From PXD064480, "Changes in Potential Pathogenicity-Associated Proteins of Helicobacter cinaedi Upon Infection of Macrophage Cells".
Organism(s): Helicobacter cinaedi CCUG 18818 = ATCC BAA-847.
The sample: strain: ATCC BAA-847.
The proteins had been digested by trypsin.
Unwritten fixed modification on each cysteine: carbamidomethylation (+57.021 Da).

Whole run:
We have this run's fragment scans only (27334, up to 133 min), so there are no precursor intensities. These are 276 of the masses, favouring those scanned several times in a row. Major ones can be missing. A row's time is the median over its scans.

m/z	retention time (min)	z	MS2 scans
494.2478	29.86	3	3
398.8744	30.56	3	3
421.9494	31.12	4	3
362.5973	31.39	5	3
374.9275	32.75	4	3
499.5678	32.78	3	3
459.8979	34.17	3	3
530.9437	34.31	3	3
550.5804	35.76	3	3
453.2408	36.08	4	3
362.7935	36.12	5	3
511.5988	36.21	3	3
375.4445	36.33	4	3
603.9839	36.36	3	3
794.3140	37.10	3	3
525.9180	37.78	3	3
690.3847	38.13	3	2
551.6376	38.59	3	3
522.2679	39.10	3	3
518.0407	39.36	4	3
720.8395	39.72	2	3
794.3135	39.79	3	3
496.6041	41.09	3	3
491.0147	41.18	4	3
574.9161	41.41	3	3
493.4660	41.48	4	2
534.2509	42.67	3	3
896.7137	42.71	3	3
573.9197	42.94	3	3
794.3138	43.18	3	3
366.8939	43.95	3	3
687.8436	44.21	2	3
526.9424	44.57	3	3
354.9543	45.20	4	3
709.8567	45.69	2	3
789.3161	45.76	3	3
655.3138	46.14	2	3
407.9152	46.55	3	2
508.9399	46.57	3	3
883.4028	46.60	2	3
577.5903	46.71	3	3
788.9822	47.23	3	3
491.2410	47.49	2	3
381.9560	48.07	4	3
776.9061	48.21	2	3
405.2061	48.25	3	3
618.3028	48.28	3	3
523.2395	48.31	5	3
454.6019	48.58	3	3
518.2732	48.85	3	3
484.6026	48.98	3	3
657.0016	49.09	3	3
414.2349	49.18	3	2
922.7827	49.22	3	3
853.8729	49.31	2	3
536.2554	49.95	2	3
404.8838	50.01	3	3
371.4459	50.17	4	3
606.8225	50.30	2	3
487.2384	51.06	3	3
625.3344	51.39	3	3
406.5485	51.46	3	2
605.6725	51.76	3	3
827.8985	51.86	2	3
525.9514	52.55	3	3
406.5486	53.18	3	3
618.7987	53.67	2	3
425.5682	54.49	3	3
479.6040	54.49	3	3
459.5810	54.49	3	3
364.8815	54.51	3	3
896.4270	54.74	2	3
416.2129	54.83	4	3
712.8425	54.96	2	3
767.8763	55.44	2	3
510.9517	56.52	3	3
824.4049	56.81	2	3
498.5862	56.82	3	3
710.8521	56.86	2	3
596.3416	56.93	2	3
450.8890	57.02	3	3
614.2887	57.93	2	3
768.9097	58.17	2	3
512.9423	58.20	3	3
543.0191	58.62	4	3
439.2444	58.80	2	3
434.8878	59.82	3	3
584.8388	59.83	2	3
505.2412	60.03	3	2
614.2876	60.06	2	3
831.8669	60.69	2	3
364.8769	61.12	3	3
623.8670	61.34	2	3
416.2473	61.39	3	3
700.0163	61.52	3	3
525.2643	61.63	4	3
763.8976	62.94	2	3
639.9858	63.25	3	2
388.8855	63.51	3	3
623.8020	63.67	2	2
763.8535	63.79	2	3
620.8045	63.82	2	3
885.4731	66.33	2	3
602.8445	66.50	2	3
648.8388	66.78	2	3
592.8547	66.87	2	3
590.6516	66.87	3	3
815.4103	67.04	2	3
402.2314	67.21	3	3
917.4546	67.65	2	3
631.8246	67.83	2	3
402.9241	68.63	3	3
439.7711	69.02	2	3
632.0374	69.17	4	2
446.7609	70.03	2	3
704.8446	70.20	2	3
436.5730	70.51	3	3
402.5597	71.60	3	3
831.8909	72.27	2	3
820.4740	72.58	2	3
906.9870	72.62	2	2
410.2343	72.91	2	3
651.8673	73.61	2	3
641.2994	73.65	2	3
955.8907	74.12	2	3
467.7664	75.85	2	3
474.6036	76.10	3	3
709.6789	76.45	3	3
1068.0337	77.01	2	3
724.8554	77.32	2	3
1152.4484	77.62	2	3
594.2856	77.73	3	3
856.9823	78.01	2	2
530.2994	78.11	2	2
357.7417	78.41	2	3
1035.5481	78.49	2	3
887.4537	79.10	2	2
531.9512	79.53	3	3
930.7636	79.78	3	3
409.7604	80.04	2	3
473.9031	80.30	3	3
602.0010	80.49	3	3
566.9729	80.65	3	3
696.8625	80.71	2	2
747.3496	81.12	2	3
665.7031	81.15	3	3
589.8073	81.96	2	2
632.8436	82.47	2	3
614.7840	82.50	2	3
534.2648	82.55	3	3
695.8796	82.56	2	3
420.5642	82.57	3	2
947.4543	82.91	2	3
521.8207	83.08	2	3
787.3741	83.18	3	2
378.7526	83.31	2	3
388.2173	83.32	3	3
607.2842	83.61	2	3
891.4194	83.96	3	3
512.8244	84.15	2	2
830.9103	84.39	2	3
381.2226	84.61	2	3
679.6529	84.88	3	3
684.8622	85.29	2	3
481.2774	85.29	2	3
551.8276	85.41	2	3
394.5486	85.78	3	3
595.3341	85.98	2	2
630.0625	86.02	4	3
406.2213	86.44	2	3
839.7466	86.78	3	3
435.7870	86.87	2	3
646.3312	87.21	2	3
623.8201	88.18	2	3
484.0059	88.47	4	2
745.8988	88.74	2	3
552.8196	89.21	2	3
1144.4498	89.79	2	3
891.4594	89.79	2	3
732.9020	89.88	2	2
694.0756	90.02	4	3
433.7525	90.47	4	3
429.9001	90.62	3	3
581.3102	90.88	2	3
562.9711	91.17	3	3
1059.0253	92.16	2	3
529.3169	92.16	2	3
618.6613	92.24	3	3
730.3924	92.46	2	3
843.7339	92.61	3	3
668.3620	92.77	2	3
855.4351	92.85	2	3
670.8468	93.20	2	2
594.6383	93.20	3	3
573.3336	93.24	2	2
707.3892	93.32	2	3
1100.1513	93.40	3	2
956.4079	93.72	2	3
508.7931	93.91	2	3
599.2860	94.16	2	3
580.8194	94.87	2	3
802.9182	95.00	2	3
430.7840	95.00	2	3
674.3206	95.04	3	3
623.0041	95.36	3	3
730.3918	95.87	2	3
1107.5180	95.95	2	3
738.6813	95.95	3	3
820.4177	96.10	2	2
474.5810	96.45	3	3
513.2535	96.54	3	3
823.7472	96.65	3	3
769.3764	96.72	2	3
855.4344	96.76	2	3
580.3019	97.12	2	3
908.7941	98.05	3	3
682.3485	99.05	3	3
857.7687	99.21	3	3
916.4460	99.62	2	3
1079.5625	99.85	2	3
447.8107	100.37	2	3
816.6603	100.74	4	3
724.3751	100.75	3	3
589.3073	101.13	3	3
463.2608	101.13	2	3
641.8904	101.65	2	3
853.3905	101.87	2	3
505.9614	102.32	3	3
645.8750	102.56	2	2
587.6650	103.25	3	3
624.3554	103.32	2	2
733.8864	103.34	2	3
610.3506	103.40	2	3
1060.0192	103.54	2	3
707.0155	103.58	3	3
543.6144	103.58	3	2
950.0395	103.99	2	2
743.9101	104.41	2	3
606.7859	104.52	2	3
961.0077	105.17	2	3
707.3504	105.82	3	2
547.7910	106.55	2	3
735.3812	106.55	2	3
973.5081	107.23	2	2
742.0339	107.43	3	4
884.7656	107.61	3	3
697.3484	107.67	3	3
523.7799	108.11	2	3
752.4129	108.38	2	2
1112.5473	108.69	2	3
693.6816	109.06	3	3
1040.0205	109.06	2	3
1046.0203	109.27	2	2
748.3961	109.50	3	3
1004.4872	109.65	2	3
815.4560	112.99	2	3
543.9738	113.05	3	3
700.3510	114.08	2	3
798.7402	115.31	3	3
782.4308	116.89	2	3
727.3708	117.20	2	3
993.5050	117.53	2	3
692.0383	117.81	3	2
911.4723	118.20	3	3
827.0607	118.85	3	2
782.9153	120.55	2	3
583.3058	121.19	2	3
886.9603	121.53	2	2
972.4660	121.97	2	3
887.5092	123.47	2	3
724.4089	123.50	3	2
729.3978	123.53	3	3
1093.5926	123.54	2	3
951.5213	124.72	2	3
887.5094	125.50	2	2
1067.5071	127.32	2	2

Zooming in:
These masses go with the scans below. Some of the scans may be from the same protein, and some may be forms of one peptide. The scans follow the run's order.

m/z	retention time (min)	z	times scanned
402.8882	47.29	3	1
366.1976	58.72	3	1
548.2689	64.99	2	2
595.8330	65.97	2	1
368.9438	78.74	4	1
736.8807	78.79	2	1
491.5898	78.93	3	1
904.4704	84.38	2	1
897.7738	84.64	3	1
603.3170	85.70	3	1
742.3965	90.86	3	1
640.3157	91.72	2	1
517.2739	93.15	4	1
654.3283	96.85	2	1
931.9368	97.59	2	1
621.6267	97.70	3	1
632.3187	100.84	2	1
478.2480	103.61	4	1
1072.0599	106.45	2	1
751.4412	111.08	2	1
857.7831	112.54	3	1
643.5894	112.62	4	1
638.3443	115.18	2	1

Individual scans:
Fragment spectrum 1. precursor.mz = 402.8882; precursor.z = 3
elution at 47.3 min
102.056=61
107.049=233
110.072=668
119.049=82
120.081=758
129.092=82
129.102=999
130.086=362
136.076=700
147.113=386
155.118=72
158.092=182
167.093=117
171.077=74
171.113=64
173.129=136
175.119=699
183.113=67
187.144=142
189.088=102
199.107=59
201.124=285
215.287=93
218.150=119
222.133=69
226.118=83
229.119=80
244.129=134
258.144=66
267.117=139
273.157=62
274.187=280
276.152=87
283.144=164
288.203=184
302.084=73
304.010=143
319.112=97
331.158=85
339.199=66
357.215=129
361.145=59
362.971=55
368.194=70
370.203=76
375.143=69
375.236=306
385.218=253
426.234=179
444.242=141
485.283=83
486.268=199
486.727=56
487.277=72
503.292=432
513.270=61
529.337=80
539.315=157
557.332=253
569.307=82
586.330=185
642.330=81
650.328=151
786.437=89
Best candidate: KDLSIM[+15.9949]QSLR
Probability correct: 99%
Next best: -
Protein: Oligoendopeptidase (pepF, A0AAI8QGY9)
Identified fragments: 158.092: y1-NH3, 175.119: y1, 226.118: b2-H2O, 244.129: b2, 288.203: y2, 339.199: b3-H2O, 357.215: b3, 375.236: y3, 426.234: b4-H2O, 444.242: b4, 485.283: y4-H2O, 486.268: y4-NH3, 503.292: y4, 529.337: a5, 539.315: b5-H2O, 557.332: b5, 586.330: y5-CH4SO, 650.328: y5

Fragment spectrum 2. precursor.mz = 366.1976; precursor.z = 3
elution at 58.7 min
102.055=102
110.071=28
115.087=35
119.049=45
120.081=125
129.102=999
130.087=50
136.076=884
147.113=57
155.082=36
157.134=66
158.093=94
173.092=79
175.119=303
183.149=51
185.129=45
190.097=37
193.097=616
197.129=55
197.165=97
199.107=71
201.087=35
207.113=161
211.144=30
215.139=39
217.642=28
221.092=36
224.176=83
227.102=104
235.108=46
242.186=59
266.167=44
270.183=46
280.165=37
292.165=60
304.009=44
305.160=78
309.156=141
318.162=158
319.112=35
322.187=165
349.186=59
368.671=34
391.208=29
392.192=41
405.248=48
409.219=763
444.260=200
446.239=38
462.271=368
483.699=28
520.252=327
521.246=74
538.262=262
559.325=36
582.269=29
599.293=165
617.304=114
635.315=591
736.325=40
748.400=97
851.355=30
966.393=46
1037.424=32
Best candidate: GYKLPESFR
Probability correct: 99%
Next best: -
Protein: Oligoendopeptidase (pepF, A0AAI8QGY9)
Identified fragments: 102.055: immonium E, 120.081: immonium F, 136.076: immonium Y, 158.093: y1-NH3, 175.119: y1, 183.149: int LP-CO, 193.097: a2, 199.107: int PE-CO, 207.113: int SF-CO, 211.144: int LP, 221.092: b2, 227.102: int PE, 235.108: int SF, 242.186: int KL, 280.165: b5^2, 292.165: int YK, 305.160: y2-NH3, 309.156: y5-H2O^2, 318.162: y5^2, 322.187: y2, 349.186: b3, 391.208: y3-H2O, 392.192: y3-NH3, 405.248: int YKL, 409.219: y3, 444.260: b4-H2O, 462.271: b4, 520.252: y4-H2O, 538.262: y4, 559.325: b5, 617.304: y5-H2O, 635.315: y5, 748.400: y6

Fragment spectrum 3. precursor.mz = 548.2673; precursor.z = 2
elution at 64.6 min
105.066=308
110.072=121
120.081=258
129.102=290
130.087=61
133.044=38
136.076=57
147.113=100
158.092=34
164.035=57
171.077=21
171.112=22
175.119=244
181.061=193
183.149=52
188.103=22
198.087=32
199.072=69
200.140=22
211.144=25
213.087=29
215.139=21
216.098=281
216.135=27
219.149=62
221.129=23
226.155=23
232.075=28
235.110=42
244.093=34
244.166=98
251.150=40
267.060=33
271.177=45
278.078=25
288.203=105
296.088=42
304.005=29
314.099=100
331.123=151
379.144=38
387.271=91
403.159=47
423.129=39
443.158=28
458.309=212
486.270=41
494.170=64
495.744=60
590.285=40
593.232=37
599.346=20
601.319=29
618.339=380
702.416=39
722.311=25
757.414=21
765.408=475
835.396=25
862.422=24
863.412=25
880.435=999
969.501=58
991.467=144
Best candidate: SQDFCAVIR
Probability correct: 99%
Next best: -
Protein: Oligoendopeptidase (pepF, A0AAI8QGY9)
Identified fragments: 120.081: immonium F, 133.044: immonium C(cam), 158.092: y1-NH3, 171.112: int AV, 175.119: y1, 188.103: a2, 198.087: b2-H2O, 199.072: b2-NH3, 216.098: b2, 232.075: int CA, 244.093: int QD, 271.177: y2-NH3, 288.203: y2, 314.099: b3-NH3, 331.123: b3, 379.144: int FCA, 387.271: y3, 458.309: y4, 494.170: int DFCA, 495.744: y8-H2O^2, 618.339: y5, 765.408: y6, 862.422: y7-H2O, 863.412: y7-NH3, 880.435: y7, 991.467: y8-NH3

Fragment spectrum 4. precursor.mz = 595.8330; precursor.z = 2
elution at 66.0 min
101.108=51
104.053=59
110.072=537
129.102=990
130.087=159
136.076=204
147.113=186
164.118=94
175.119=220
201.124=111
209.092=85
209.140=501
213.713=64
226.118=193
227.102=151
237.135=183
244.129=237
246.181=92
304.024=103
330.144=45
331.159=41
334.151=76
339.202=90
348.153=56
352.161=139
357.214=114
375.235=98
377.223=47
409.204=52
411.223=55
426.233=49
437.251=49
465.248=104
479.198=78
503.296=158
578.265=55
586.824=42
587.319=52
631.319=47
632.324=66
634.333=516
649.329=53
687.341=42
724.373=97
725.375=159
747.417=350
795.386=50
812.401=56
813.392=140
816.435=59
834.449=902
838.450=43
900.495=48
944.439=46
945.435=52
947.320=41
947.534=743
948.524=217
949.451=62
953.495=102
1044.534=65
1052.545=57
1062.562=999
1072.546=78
Against scan 1, the neutral mass is about 15.99 Da lighter. Recurring here: scan 1's b2, b3, y1, y3 and y4. Moved by the same mass: that scan's y5 to 634.333.
Best candidate: KDLSIMQSLR
Probability correct: 99%
Next best: -
Protein: Oligoendopeptidase (pepF, A0AAI8QGY9)
Identified fragments: 101.108: a1, 104.053: immonium M, 175.119: y1, 201.124: int LS, 226.118: b2-H2O, 227.102: b2-NH3, 244.129: b2, 339.202: b3-H2O, 357.214: b3, 375.235: y3, 426.233: b4-H2O, 503.296: y4, 586.824: precursor-H2O^2, 587.319: precursor-NH3^2, 634.333: y5, 747.417: y6, 816.435: b7, 834.449: y7, 947.534: y8, 1062.562: y9

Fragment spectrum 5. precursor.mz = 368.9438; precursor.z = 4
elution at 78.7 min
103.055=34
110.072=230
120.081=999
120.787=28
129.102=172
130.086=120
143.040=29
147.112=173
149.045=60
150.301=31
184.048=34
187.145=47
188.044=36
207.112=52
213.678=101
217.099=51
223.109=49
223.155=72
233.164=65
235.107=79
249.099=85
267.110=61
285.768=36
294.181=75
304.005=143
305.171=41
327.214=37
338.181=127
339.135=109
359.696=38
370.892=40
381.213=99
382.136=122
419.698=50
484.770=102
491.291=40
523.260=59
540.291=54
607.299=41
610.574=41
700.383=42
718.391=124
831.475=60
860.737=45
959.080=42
Best candidate: LFDEHLSHLSFK
Probability correct: 99%
Next best: -
Protein: Oligoendopeptidase (pepF, A0AAI8QGY9)
Identified fragments: 110.072: immonium H, 120.081: immonium F, 129.102: y1-H2O, 130.086: y1-NH3, 147.112: y1, 207.112: int SF-CO, 217.099: int SF-H2O, 233.164: a2, 235.107: int SF, 249.099: int EH-H2O, 267.110: int EH, 294.181: y2, 338.181: int HLS, 359.696: y6^2, 381.213: y3, 382.136: int DEH, 484.770: y8^2, 540.291: y9-H2O^2, 700.383: y6-H2O, 718.391: y6, 831.475: y7

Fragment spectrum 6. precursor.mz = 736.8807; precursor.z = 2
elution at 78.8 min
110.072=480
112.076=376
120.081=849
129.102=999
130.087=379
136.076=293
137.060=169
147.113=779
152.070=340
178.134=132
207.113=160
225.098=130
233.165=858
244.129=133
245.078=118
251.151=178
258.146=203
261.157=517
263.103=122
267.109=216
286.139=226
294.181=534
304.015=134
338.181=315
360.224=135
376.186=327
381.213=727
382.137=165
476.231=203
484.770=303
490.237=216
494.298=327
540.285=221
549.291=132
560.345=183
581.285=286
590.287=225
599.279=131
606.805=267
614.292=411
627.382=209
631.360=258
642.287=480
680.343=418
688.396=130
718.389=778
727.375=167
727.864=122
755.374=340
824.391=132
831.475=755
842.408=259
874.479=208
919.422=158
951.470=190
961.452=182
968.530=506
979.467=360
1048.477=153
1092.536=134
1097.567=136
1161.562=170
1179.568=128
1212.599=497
The same neutral mass as scan 5, at another charge and at about the same time. Recurring here: scan 5's y1, y2, y3, y6, y7 and y8^2.
Best candidate: LFDEHLSHLSFK
Probability correct: 99%
Next best: -
Protein: Oligoendopeptidase (pepF, A0AAI8QGY9)
Identified fragments: 110.072: immonium H, 120.081: immonium F, 129.102: y1-H2O, 130.087: y1-NH3, 147.113: y1, 225.098: int SH, 233.165: a2, 245.078: int DE, 251.151: int HL, 261.157: b2, 263.103: int FD, 267.109: int EH, 294.181: y2, 338.181: int HLS, 376.186: b3, 381.213: y3, 382.137: int DEH, 484.770: y8^2, 490.237: b8^2, 494.298: y4, 540.285: y9-H2O^2, 549.291: y9^2, 581.285: b10-H2O^2, 590.287: b10^2, 606.805: y10^2, 614.292: a5, 631.360: y5, 642.287: b5, 680.343: y11^2, 718.389: y6, 727.375: a6, 727.864: precursor-H2O^2, 755.374: b6, 824.391: b7-H2O, 831.475: y7, 842.408: b7, 951.470: a8, 961.452: b8-H2O, 968.530: y8, 979.467: b8, 1092.536: b9, 1097.567: y9, 1161.562: b10-H2O, 1179.568: b10, 1212.599: y10

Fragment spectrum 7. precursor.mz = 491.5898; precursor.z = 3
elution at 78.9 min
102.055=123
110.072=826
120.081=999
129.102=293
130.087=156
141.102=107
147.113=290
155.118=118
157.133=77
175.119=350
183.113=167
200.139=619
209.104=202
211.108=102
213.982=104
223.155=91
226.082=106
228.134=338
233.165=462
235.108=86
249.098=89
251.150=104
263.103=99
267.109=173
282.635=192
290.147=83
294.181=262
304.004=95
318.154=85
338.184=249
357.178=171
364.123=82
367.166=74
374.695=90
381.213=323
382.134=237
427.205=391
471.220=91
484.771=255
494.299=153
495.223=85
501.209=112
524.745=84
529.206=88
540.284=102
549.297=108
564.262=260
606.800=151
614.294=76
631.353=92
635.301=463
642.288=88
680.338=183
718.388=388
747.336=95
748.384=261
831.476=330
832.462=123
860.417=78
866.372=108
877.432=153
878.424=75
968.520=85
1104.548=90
The same neutral mass as scan 6, in a different charge state and at about the same time. Recurring here: that scan's y5, y6, y7, y8, y8^2, y9^2, y10^2 and y11^2.
Best candidate: LFDEHLSHLSFK
Probability correct: 99%
Next best: -
Protein: Oligoendopeptidase (pepF, A0AAI8QGY9)
Identified fragments: 102.055: immonium E, 110.072: immonium H, 120.081: immonium F, 129.102: y1-H2O, 130.087: y1-NH3, 147.113: y1, 223.155: int HL-CO, 233.165: a2, 235.108: int SF, 249.098: int EH-H2O, 251.150: int HL, 263.103: int FD, 267.109: int EH, 294.181: y2, 338.184: int HLS, 364.123: int DEH-H2O, 381.213: y3, 382.134: int DEH, 484.771: y8^2, 494.299: y4, 495.223: int DEHL, 529.206: int FDEH, 540.284: y9-H2O^2, 549.297: y9^2, 606.800: y10^2, 614.294: a5, 631.353: y5, 642.288: b5, 680.338: y11^2, 718.388: y6, 831.476: y7, 968.520: y8

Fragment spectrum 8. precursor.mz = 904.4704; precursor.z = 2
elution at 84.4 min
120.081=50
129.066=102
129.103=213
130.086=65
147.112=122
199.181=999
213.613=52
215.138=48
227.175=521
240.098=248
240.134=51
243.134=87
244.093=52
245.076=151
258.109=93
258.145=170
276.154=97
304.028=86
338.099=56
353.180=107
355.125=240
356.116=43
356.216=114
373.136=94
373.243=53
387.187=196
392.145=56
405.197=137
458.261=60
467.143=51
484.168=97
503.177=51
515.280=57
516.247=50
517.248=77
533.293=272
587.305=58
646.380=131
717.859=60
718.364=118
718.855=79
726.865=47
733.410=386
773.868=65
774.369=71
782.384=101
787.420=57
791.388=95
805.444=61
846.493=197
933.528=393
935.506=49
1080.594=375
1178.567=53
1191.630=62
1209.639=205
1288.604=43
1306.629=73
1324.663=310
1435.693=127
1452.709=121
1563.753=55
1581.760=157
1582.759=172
Best candidate: LIEQDEFSLSLKEEK
Probability correct: 99%
Next best: -
Protein: Oligoendopeptidase (pepF, A0AAI8QGY9)
Identified fragments: 120.081: immonium F, 129.103: y1-H2O, 130.086: y1-NH3, 147.112: y1, 199.181: a2, 215.138: int IE-CO, 227.175: b2, 240.098: int EQ-H2O, 243.134: int IE, 244.093: int QD, 245.076: int DE, 258.109: int EQ, 258.145: y2-H2O, 276.154: y2, 355.125: int EQD-H2O, 356.216: b3, 373.136: int EQD, 387.187: y3-H2O, 392.145: int DEF, 405.197: y3, 458.261: y8-H2O^2, 515.280: y4-H2O, 533.293: y4, 646.380: y5, 717.859: y12-H2O^2, 726.865: y12^2, 733.410: y6, 782.384: y13-H2O^2, 791.388: y13^2, 846.493: y7, 933.528: y8, 1080.594: y9, 1191.630: y10-H2O, 1209.639: y10, 1324.663: y11, 1435.693: y12-NH3, 1452.709: y12, 1563.753: y13-H2O, 1581.760: y13, 1582.759: y13+i

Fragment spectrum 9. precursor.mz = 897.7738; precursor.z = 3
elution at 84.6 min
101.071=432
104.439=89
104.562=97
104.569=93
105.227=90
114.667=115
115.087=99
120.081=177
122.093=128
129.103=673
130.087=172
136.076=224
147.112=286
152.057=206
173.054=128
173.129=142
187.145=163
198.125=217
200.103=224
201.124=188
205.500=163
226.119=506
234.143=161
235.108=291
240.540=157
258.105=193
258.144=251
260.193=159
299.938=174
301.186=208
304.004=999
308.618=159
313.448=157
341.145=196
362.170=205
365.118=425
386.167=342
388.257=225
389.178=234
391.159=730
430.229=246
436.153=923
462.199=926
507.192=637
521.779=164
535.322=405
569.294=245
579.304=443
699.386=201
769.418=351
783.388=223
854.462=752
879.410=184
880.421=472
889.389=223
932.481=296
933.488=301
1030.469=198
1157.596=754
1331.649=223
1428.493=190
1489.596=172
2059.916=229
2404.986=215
Best candidate: LSQNQQKECIESSPQYAYFLQK picked at isotope +2
Probability correct: 90%
Next best: -
Protein: Oligoendopeptidase (pepF, A0AAI8QGY9)
Identified fragments: 101.071: immonium Q, 120.081: immonium F, 129.103: y1-H2O, 130.087: y1-NH3, 136.076: immonium Y, 147.112: y1, 173.129: a2, 201.124: b2, 258.144: y2-NH3, 301.186: a3, 388.257: y3, 389.178: int PQY, 535.322: y4, 579.304: y9^2, 769.418: y6, 879.410: b15^2, 932.481: y7, 933.488: y7+i, 1157.596: y9, 1331.649: y11

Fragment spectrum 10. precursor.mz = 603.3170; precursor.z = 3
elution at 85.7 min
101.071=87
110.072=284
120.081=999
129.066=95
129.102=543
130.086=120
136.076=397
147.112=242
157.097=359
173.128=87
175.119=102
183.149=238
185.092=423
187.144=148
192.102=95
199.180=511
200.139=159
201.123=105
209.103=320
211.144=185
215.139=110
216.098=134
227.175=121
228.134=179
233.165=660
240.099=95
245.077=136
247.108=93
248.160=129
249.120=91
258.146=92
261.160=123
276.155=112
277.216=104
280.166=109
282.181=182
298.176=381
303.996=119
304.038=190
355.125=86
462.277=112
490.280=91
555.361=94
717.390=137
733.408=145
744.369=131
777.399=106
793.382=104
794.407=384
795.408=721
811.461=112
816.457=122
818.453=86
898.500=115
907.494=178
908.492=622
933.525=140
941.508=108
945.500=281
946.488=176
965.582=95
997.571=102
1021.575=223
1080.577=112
The same neutral mass as scan 8, in a different charge state. The peaks in common include that scan's b2, y1, y2, y6 and y8.
Best candidate: LIEQDEFSLSLKEEK
Probability correct: 90%
Next best: -
Protein: Oligoendopeptidase (pepF, A0AAI8QGY9)
Identified fragments: 101.071: immonium Q, 120.081: immonium F, 129.102: y1-H2O, 130.086: y1-NH3, 147.112: y1, 199.180: a2, 227.175: b2, 258.146: y2-H2O, 276.155: y2, 733.408: y6, 933.525: y8

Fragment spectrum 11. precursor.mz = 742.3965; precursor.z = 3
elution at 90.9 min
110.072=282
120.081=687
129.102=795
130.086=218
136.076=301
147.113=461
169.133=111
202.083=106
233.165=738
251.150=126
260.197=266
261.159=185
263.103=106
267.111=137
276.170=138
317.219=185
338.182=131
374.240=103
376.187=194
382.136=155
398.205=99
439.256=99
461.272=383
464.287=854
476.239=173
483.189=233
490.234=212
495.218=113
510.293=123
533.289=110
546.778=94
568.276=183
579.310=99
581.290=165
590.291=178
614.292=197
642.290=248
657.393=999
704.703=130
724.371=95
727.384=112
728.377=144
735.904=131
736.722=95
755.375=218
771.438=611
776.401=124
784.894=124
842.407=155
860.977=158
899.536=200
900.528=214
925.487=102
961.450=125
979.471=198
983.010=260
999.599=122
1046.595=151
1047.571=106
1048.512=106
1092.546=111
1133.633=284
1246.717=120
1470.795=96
Against scan 7, the neutral mass is about 752.42 Da heavier. Shared peaks include scan 7's b5 and y1. Shifted by that mass, divided by the ion's charge: scan 7's y2 to 1046.595 (y9 here), y3 to 1133.633 (y10 here), y4 to 1246.717 (y11 here), y6 to 1470.795 (y13 here), y8^2 to 860.977 (y15^2 here).
Best candidate: LFDEHLSHLSFKNPVSNLK
Probability correct: 99%
Next best: -
Protein: Oligoendopeptidase (pepF, A0AAI8QGY9)
Identified fragments: 110.072: immonium H, 120.081: immonium F, 129.102: y1-H2O, 130.086: y1-NH3, 147.113: y1, 202.083: int SN, 233.165: a2, 251.150: int HL, 260.197: y2, 261.159: b2, 263.103: int FD, 267.111: int EH, 276.170: int FK, 338.182: int HLS, 374.240: y3, 376.187: b3, 382.136: int DEH, 398.205: int NPVS, 461.272: y4, 490.234: b8^2, 495.218: int DEHL, 546.778: b9^2, 581.290: b10-H2O^2, 590.291: b10^2, 614.292: a5, 642.290: b5, 657.393: y6, 704.703: y18^3, 727.384: y13-NH3^2, 735.904: y13^2, 736.722: precursor-NH3^3, 755.375: b6, 771.438: y7, 784.894: b13^2, 842.407: b7, 860.977: y15^2, 899.536: y8, 925.487: y16^2, 961.450: b8-H2O, 979.471: b8, 983.010: y17^2, 1046.595: y9, 1092.546: b9, 1133.633: y10, 1246.717: y11, 1470.795: y13

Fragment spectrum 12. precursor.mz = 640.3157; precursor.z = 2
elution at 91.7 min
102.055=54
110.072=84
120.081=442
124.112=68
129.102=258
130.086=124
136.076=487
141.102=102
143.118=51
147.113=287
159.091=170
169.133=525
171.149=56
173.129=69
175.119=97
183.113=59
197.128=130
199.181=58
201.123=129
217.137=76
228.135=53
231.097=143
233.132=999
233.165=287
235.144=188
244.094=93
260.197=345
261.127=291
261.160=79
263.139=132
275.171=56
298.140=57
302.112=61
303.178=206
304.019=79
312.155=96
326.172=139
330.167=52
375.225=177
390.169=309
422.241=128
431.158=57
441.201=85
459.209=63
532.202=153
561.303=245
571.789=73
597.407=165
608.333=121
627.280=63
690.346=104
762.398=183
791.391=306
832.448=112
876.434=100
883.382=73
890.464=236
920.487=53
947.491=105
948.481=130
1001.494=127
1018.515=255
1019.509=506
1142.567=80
Best candidate: M[+15.9949]IEVTEWDLK
Probability correct: 99%
Next best: -
Protein: Oligoendopeptidase (pepF, A0AAI8QGY9)
Identified fragments: 102.055: immonium E, 129.102: y1-H2O, 130.086: y1-NH3, 147.113: y1, 159.091: immonium W, 197.128: b2-CH4SO, 233.132: a2, 260.197: y2, 261.127: b2, 312.155: int EVT-H2O, 326.172: b3-CH4SO, 330.167: int EVT, 375.225: y3, 390.169: b3, 431.158: int EWD, 459.209: int EVTE, 532.202: int TEWD, 561.303: y4, 690.346: y5, 791.391: y6, 890.464: y7, 1001.494: y8-H2O, 1019.509: y8

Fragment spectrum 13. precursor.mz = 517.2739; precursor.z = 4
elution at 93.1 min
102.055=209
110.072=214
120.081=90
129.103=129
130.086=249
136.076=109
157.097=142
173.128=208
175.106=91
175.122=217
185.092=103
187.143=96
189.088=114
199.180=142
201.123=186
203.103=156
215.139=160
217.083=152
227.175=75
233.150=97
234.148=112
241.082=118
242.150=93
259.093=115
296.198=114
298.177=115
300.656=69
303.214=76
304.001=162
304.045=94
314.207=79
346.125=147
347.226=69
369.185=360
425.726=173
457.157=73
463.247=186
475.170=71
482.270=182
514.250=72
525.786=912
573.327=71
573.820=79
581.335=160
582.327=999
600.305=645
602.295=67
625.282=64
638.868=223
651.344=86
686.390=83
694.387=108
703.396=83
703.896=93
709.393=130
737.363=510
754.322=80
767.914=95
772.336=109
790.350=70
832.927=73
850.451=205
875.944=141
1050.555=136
Best candidate: TTISEEEILSLLHHCKR
Probability correct: 99%
Next best: -
Protein: Oligoendopeptidase (pepF, A0AAI8QGY9)
Identified fragments: 102.055: immonium E, 110.072: immonium H, 173.128: int IS-CO, 175.106: a2, 175.122: y1, 185.092: b2-H2O, 187.143: int TI-CO, 189.088: int SE-CO, 199.180: int IL-CO, 201.123: int IS, 203.103: b2, 215.139: int TI, 217.083: int SE, 227.175: int IL, 241.082: int EE-H2O, 259.093: int EE, 296.198: int ILS-H2O, 298.177: b3-H2O, 300.656: y4^2, 303.214: y2, 314.207: int ILS, 346.125: int SEE, 369.185: y5^2, 425.726: y6^2, 463.247: y3, 475.170: int SEEE, 482.270: y7^2, 514.250: b5-H2O, 525.786: y8^2, 573.327: y9-H2O^2, 573.820: y9-NH3^2, 582.327: y9^2, 600.305: y4, 638.868: y10^2, 694.387: y11-H2O^2, 703.396: y11^2, 703.896: y11^2+i, 737.363: y5, 767.914: y12^2, 772.336: b7-H2O, 790.350: b7, 850.451: y6, 875.944: y14^2, 1050.555: y8

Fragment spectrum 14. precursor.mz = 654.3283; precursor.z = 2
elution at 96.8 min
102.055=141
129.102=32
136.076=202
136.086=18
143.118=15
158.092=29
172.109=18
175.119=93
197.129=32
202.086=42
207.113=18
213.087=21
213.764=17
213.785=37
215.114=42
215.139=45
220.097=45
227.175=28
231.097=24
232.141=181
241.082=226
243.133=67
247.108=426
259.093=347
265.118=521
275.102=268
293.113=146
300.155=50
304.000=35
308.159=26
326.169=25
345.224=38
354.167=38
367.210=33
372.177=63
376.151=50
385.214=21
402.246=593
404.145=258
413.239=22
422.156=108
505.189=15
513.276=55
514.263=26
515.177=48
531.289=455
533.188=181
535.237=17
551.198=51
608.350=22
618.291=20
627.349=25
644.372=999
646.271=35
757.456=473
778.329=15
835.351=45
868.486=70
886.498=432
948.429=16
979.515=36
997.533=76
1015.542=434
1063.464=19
Best candidate: EYEEILEGIGR
Probability correct: 99%
Next best: -
Protein: Oligoendopeptidase (pepF, A0AAI8QGY9)
Identified fragments: 102.055: a1, 136.076: immonium Y, 158.092: y1-NH3, 175.119: y1, 215.114: y2-NH3, 215.139: int EI-CO, 227.175: int IL, 231.097: int EE-CO, 232.141: y2, 241.082: int EE-H2O, 243.133: int EI, 259.093: int EE, 265.118: a2, 275.102: b2-H2O, 293.113: b2, 300.155: int LEG, 345.224: y3, 354.167: int EEI-H2O, 372.177: int EEI, 402.246: y4, 404.145: b3-H2O, 413.239: int ILEG, 422.156: b3, 513.276: y5-H2O, 514.263: y5-NH3, 531.289: y5, 533.188: b4-H2O, 535.237: int YEEI, 551.198: b4, 627.349: y6-NH3, 644.372: y6, 646.271: b5-H2O, 757.456: y7, 868.486: y8-H2O, 886.498: y8, 997.533: y9-H2O, 1015.542: y9

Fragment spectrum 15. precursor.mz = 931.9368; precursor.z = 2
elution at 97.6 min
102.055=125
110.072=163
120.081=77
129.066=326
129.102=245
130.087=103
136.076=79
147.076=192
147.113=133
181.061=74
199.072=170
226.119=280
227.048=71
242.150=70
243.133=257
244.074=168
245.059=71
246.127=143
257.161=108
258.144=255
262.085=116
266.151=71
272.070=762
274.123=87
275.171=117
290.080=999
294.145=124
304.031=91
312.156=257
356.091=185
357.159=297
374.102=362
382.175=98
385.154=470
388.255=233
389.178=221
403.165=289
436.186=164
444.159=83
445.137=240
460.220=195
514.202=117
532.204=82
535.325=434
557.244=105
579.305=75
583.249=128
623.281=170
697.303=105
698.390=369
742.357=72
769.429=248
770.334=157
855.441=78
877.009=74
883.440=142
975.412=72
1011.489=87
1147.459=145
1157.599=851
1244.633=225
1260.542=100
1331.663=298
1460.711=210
Best candidate: ECIESSPQYAYFLQK
Probability correct: 99%
Next best: -
Protein: Oligoendopeptidase (pepF, A0AAI8QGY9)
Identified fragments: 102.055: a1, 120.081: immonium F, 129.102: y1-H2O, 130.087: y1-NH3, 136.076: immonium Y, 147.113: y1, 226.119: int PQ, 242.150: int LQ, 243.133: int IE, 246.127: int CI-CO, 257.161: y2-H2O, 258.144: y2-NH3, 262.085: a2, 272.070: b2-H2O, 274.123: int CI, 275.171: y2, 290.080: b2, 382.175: int AYF, 385.154: b3-H2O, 388.255: y3, 403.165: b3, 460.220: int PQYA, 514.202: b4-H2O, 532.204: b4, 535.325: y4, 579.305: y9^2, 623.281: int PQYAY, 698.390: y5, 769.429: y6, 1147.459: b10-H2O, 1157.599: y9, 1244.633: y10, 1331.663: y11, 1460.711: y12

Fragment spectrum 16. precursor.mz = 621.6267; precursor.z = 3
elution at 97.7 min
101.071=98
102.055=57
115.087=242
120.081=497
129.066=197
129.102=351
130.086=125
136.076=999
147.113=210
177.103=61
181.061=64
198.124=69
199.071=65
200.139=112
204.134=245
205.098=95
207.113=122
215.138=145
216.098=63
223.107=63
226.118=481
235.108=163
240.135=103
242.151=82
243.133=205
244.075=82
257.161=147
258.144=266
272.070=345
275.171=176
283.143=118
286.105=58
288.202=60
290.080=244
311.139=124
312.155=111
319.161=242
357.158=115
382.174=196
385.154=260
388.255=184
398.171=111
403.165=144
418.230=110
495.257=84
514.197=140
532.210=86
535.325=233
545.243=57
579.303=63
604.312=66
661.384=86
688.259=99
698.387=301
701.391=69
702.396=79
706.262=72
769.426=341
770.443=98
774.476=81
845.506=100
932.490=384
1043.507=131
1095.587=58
Same neutral mass as scan 15, in a different charge state and at about the same time. Recurring here: scan 15's b4, y1, y2, y3, y4, y5, y6 and y9^2.
Best candidate: ECIESSPQYAYFLQK
Probability correct: 99%
Next best: -
Protein: Oligoendopeptidase (pepF, A0AAI8QGY9)
Identified fragments: 101.071: immonium Q, 102.055: a1, 120.081: immonium F, 129.102: y1-H2O, 130.086: y1-NH3, 136.076: immonium Y, 147.113: y1, 198.124: int PQ-CO, 207.113: int YA-CO, 215.138: int IE-CO, 226.118: int PQ, 235.108: int YA, 242.151: int LQ, 243.133: int IE, 257.161: y2-H2O, 258.144: y2-NH3, 272.070: b2-H2O, 275.171: y2, 283.143: int YF-CO, 290.080: b2, 311.139: int YF, 382.174: int AYF, 385.154: b3-H2O, 388.255: y3, 398.171: int YAY, 403.165: b3, 495.257: int AYFL, 514.197: b4-H2O, 532.210: b4, 535.325: y4, 545.243: int YAYF, 579.303: y9^2, 688.259: b6-H2O, 698.387: y5, 769.426: y6, 932.490: y7

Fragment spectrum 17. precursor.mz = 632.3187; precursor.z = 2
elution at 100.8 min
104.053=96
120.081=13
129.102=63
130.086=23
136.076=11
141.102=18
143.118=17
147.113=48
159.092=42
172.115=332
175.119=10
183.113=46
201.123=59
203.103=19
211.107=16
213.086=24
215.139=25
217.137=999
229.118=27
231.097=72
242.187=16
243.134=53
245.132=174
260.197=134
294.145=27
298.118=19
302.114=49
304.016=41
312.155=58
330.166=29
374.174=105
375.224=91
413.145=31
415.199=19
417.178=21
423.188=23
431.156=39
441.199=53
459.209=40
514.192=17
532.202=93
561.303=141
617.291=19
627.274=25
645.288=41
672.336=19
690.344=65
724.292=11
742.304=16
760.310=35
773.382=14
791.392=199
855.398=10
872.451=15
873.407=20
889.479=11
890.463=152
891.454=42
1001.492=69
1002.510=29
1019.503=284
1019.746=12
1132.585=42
Against scan 12, this peptide measures about 15.99 Da lighter. Recurring here: that scan's y1, y2, y3, y4, y5, y6, y7 and y8. Shifted by that mass: scan 12's b2 to 245.132, b3 to 374.174.
Best candidate: MIEVTEWDLK
Probability correct: 99%
Next best: -
Protein: Oligoendopeptidase (pepF, A0AAI8QGY9)
Identified fragments: 104.053: immonium M, 129.102: y1-H2O, 130.086: y1-NH3, 147.113: y1, 159.092: immonium W, 183.113: int VT-H2O, 201.123: int VT, 203.103: int TE-CO, 211.107: int EV-H2O, 213.086: int TE-H2O, 215.139: int IE-CO, 217.137: a2, 229.118: int EV, 231.097: int TE, 242.187: y2-H2O, 243.134: int IE, 245.132: b2, 260.197: y2, 302.114: int WD, 312.155: int EVT-H2O, 330.166: int EVT, 374.174: b3, 375.224: y3, 413.145: int EWD-H2O, 415.199: int WDL, 417.178: int TEW, 431.156: int EWD, 459.209: int EVTE, 532.202: int TEWD, 561.303: y4, 672.336: y5-H2O, 690.344: y5, 773.382: y6-H2O, 791.392: y6, 872.451: y7-H2O, 890.463: y7, 1001.492: y8-H2O, 1019.503: y8, 1132.585: y9

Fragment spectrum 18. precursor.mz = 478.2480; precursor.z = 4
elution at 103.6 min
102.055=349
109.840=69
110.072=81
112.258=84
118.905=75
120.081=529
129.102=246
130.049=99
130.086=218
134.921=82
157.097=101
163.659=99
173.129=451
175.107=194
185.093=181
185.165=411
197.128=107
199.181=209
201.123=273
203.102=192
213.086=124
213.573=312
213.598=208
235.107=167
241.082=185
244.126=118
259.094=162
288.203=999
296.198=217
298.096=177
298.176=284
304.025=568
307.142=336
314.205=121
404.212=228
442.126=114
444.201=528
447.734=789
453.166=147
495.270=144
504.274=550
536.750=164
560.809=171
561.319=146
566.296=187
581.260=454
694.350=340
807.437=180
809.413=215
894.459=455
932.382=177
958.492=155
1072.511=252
Compared with scan 13, the neutral mass is about 156.10 Da lighter. Shared peaks include that scan's b2. Moved by the same mass, divided by the ion's charge: scan 13's y3 to 307.142 (y2 here), y4 to 444.201 (y3 here), y5 to 581.260 (y4 here), y6 to 694.350 (y5 here), y7^2 to 404.212 (y6^2 here).
Best candidate: TTISEEEILSLLHHCK
Probability correct: 99%
Next best: -
Protein: Oligoendopeptidase (pepF, A0AAI8QGY9)
Identified fragments: 102.055: immonium E, 110.072: immonium H, 129.102: y1-H2O, 130.086: y1-NH3, 175.107: a2, 185.093: b2-H2O, 203.102: b2, 296.198: int ILS-H2O, 298.176: b3-H2O, 307.142: y2, 314.205: int ILS, 404.212: y6^2, 444.201: y3, 447.734: y7^2, 495.270: y8-H2O^2, 504.274: y8^2, 560.809: y9^2, 581.260: y4, 694.350: y5, 807.437: y6, 894.459: y7

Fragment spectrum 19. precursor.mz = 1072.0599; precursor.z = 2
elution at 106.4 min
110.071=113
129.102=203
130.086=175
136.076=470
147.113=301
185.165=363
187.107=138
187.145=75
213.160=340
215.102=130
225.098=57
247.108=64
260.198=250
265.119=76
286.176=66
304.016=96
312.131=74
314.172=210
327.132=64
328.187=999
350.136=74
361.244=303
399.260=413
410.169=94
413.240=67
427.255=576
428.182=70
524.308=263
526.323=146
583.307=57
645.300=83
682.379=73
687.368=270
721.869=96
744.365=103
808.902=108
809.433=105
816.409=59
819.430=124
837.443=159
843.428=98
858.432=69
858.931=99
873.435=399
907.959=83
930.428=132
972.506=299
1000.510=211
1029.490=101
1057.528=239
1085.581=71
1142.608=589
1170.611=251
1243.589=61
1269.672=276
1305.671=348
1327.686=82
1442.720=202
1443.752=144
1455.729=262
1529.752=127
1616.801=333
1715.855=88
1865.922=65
Best candidate: LVDVVSSHYGLVGEYYTIK picked at isotope +1
Probability correct: 99%
Next best: -
Protein: Oligoendopeptidase (pepF, A0AAI8QGY9)
Identified fragments: 110.071: immonium H, 129.102: y1-H2O, 130.086: y1-NH3, 136.076: immonium Y, 147.113: y1, 185.165: a2, 187.107: int VS, 213.160: b2, 215.102: int VD, 225.098: int SH, 247.108: int YT-H2O, 260.198: y2, 265.119: int YT, 286.176: int VVS, 312.131: int SSH, 314.172: int VDV, 327.132: int YY, 328.187: b3, 350.136: int GEY, 361.244: y3, 399.260: a4, 410.169: int YYT-H2O, 413.240: int VDVV, 427.255: b4, 428.182: int YYT, 524.308: y4, 526.323: b5, 682.379: b7-H2O, 687.368: y5, 721.869: y12^2, 808.902: y14^2, 816.409: y6, 819.430: b8-H2O, 837.443: b8, 858.432: y15^2, 858.931: y15^2+i, 873.435: y7, 907.959: y16^2, 972.506: y8, 1000.510: b9, 1057.528: b10, 1085.581: y9, 1142.608: y10, 1170.611: b11, 1269.672: b12, 1305.671: y11, 1442.720: y12, 1455.729: b14, 1529.752: y13, 1616.801: y14, 1715.855: y15

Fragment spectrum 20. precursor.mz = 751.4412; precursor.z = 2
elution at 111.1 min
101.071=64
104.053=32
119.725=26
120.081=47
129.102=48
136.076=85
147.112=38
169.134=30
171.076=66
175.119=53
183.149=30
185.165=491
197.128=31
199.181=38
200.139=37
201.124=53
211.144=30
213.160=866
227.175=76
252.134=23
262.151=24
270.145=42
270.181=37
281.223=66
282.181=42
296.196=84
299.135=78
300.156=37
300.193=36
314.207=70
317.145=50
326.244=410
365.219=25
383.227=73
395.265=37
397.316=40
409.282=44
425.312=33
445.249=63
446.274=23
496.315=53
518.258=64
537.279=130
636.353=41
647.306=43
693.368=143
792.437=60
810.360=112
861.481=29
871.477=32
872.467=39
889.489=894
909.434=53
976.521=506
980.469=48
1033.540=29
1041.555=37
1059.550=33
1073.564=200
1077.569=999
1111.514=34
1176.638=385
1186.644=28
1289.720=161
Best candidate: VLLVTSPVGVGAFSR
Probability correct: 99%
Next best: -
Protein: Oligoendopeptidase (pepF, A0AAI8QGY9)
Identified fragments: 120.081: immonium F, 169.134: int PV-CO, 175.119: y1, 185.165: a2, 197.128: int PV, 199.181: int LL-CO, 201.124: int VT, 213.160: b2, 227.175: int LL, 262.151: y2, 296.196: int LVT-H2O, 314.207: int LVT, 326.244: b3, 397.316: a4, 425.312: b4, 445.249: y9^2, 537.279: y5, 693.368: y7, 792.437: y8, 871.477: y9-H2O, 872.467: y9-NH3, 889.489: y9, 976.521: y10, 1059.550: y11-H2O, 1077.569: y11, 1176.638: y12, 1289.720: y13
Another precursor seems to contribute: VIGIDLGTTNSAMAVYEGNEAK, 3+, precursor 751.71. Ions: 147.112: y1, 270.181: b3, 518.258: y5, 810.360: y7, 909.434: y8, 980.469: y9, 1111.514: y10

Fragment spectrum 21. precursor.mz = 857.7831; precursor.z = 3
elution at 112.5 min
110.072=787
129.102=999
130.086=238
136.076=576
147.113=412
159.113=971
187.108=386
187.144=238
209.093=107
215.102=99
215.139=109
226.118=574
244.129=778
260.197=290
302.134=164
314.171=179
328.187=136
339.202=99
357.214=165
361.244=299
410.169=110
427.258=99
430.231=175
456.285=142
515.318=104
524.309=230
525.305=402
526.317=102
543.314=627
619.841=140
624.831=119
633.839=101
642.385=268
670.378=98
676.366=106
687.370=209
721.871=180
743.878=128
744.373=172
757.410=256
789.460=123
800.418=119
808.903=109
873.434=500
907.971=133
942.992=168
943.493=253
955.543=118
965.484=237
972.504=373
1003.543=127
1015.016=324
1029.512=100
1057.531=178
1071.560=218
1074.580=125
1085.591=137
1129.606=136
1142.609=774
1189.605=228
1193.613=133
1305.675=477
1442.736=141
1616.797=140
Best candidate: SVDKLVDVVSSHYGLVGEYYTIK
Probability correct: 99%
Next best: -
Protein: Oligoendopeptidase (pepF, A0AAI8QGY9)
Identified fragments: 110.072: immonium H, 129.102: y1-H2O, 130.086: y1-NH3, 136.076: immonium Y, 147.113: y1, 159.113: a2, 187.108: b2, 187.144: int TI-CO, 215.102: int VD, 215.139: int TI, 244.129: int DK, 260.197: y2, 302.134: b3, 314.171: int VDV, 328.187: int LVD, 357.214: int DKL, 361.244: y3, 427.258: int LVDV, 430.231: b4, 456.285: int VDKL, 515.318: a5, 524.309: y4, 525.305: b5-H2O, 543.314: b5, 624.831: b12-H2O^2, 633.839: b12^2, 642.385: b6, 687.370: y5, 721.871: y12^2, 743.878: b14^2, 744.373: b14^2+i, 757.410: b7, 800.418: b15^2, 808.903: y14^2, 873.434: y7, 907.971: y16^2, 942.992: b18^2, 943.493: b18^2+i, 955.543: b9, 965.484: y17^2, 972.504: y8, 1015.016: y18^2, 1071.560: y19^2, 1085.591: y9, 1129.606: b11, 1142.609: y10, 1305.675: y11, 1442.736: y12, 1616.797: y14

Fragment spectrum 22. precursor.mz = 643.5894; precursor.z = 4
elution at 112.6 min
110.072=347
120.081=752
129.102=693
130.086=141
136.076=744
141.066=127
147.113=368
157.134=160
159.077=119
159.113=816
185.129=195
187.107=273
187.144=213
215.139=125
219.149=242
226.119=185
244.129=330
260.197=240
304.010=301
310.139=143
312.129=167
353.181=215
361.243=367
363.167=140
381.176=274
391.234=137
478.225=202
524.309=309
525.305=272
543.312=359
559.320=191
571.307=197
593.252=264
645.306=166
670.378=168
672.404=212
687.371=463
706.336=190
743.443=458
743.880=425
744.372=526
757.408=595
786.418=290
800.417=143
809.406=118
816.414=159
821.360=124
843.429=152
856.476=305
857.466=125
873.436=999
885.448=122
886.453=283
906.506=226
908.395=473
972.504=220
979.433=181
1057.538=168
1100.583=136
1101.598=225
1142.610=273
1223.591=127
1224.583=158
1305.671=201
The same neutral mass as scan 21, in a different charge state and at about the same time. Recurring here: scan 21's y2, y3, y4, y5, y7, y8, y10 and y11.
Best candidate: SVDKLVDVVSSHYGLVGEYYTIK
Probability correct: 99%
Next best: -
Protein: Oligoendopeptidase (pepF, A0AAI8QGY9)
Identified fragments: 110.072: immonium H, 129.102: y1-H2O, 130.086: y1-NH3, 136.076: immonium Y, 147.113: y1, 159.113: a2, 187.107: b2, 187.144: int TI-CO, 215.139: int TI, 244.129: int DK, 260.197: y2, 312.129: int SSH, 361.243: y3, 524.309: y4, 525.305: b5-H2O, 543.312: b5, 687.371: y5, 743.880: b14^2, 757.408: b7, 800.417: b15^2, 816.414: y6, 856.476: b8, 873.436: y7, 972.504: y8, 1142.610: y10, 1305.671: y11
Another precursor seems to contribute: ELQAFSQFASDLDESSR, 3+, precursor 643.97. Ions: 478.225: y4, 593.252: y5, 706.336: y6, 821.360: y7, 908.395: y8, 979.433: y9

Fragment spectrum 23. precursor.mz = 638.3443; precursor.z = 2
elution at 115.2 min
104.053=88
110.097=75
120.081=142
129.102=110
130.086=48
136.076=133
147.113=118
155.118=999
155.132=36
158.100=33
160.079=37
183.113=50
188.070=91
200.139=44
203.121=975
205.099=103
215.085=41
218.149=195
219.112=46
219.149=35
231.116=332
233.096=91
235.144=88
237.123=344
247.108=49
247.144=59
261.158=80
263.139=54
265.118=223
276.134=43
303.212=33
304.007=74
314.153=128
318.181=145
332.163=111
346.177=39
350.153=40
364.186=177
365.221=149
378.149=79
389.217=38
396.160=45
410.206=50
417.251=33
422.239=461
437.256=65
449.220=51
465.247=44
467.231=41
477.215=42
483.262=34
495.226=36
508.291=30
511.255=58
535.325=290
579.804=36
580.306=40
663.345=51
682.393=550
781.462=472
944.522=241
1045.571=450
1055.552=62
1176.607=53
Best candidate: VMTYVFLGFAK
Probability correct: 99%
Next best: -
Protein: Oligoendopeptidase (pepF, A0AAI8QGY9)
Identified fragments: 104.053: immonium M, 120.081: immonium F, 129.102: y1-H2O, 130.086: y1-NH3, 136.076: immonium Y, 147.113: y1, 200.139: y2-H2O, 203.121: a2, 205.099: int GF, 215.085: int MT-H2O, 218.149: y2, 219.112: int FA, 219.149: int VF-CO, 231.116: b2, 233.096: int MT, 235.144: int YV-CO, 237.123: int TY-CO, 247.108: int TY-H2O, 247.144: int VF, 261.158: int FL, 263.139: int YV, 265.118: int TY, 276.134: int GFA, 314.153: b3-H2O, 318.181: int FLG, 332.163: b3, 346.177: int TYV-H2O, 364.186: int TYV, 365.221: y3, 378.149: int MTY-H2O, 389.217: int LGFA, 396.160: int MTY, 410.206: int YVF, 417.251: int VFLG, 422.239: y4, 465.247: int FLGF, 467.231: a4, 477.215: b4-H2O, 495.226: b4, 511.255: int TYVF, 535.325: y5, 579.804: y10-H2O^2, 580.306: y10-H2O^2+i, 682.393: y6, 781.462: y7, 944.522: y8, 1045.571: y9, 1176.607: y10

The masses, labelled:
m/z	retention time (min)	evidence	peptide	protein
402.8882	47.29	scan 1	KDLSIM[+15.9949]QSLR	pepF
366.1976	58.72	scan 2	GYKLPESFR	pepF
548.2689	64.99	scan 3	SQDFCAVIR	pepF
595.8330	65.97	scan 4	KDLSIMQSLR	pepF
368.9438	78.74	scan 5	LFDEHLSHLSFK	pepF
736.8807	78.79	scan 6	LFDEHLSHLSFK	pepF
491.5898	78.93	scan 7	LFDEHLSHLSFK	pepF
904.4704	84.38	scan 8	LIEQDEFSLSLKEEK	pepF
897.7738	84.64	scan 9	LSQNQQKECIESSPQYAYFLQK picked at isotope +2	pepF
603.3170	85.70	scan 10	LIEQDEFSLSLKEEK	pepF
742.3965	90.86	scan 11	LFDEHLSHLSFKNPVSNLK	pepF
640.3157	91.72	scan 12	M[+15.9949]IEVTEWDLK	pepF
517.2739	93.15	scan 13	TTISEEEILSLLHHCKR	pepF
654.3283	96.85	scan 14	EYEEILEGIGR	pepF
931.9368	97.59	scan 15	ECIESSPQYAYFLQK	pepF
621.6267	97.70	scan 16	ECIESSPQYAYFLQK	pepF
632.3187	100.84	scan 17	MIEVTEWDLK	pepF
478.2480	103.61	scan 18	TTISEEEILSLLHHCK	pepF
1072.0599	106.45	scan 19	LVDVVSSHYGLVGEYYTIK picked at isotope +1	pepF
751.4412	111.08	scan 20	VLLVTSPVGVGAFSR	pepF
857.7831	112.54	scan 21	SVDKLVDVVSSHYGLVGEYYTIK	pepF
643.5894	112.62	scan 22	SVDKLVDVVSSHYGLVGEYYTIK	pepF
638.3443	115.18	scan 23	VMTYVFLGFAK	pepF

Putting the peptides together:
- Scans 1, 2, 3, 4, 5, 6, 7, 8, 9, 10, 11, 12, 13, 14, 15, 16, 17, 18, 19, 20, 21, 22 and 23: 16 peptides of Oligoendopeptidase (pepF, A0AAI8QGY9). These scans cover residues 1-10, 46-76, 108-178, 198-214, 244-262 and 272-294 of its 612 residues.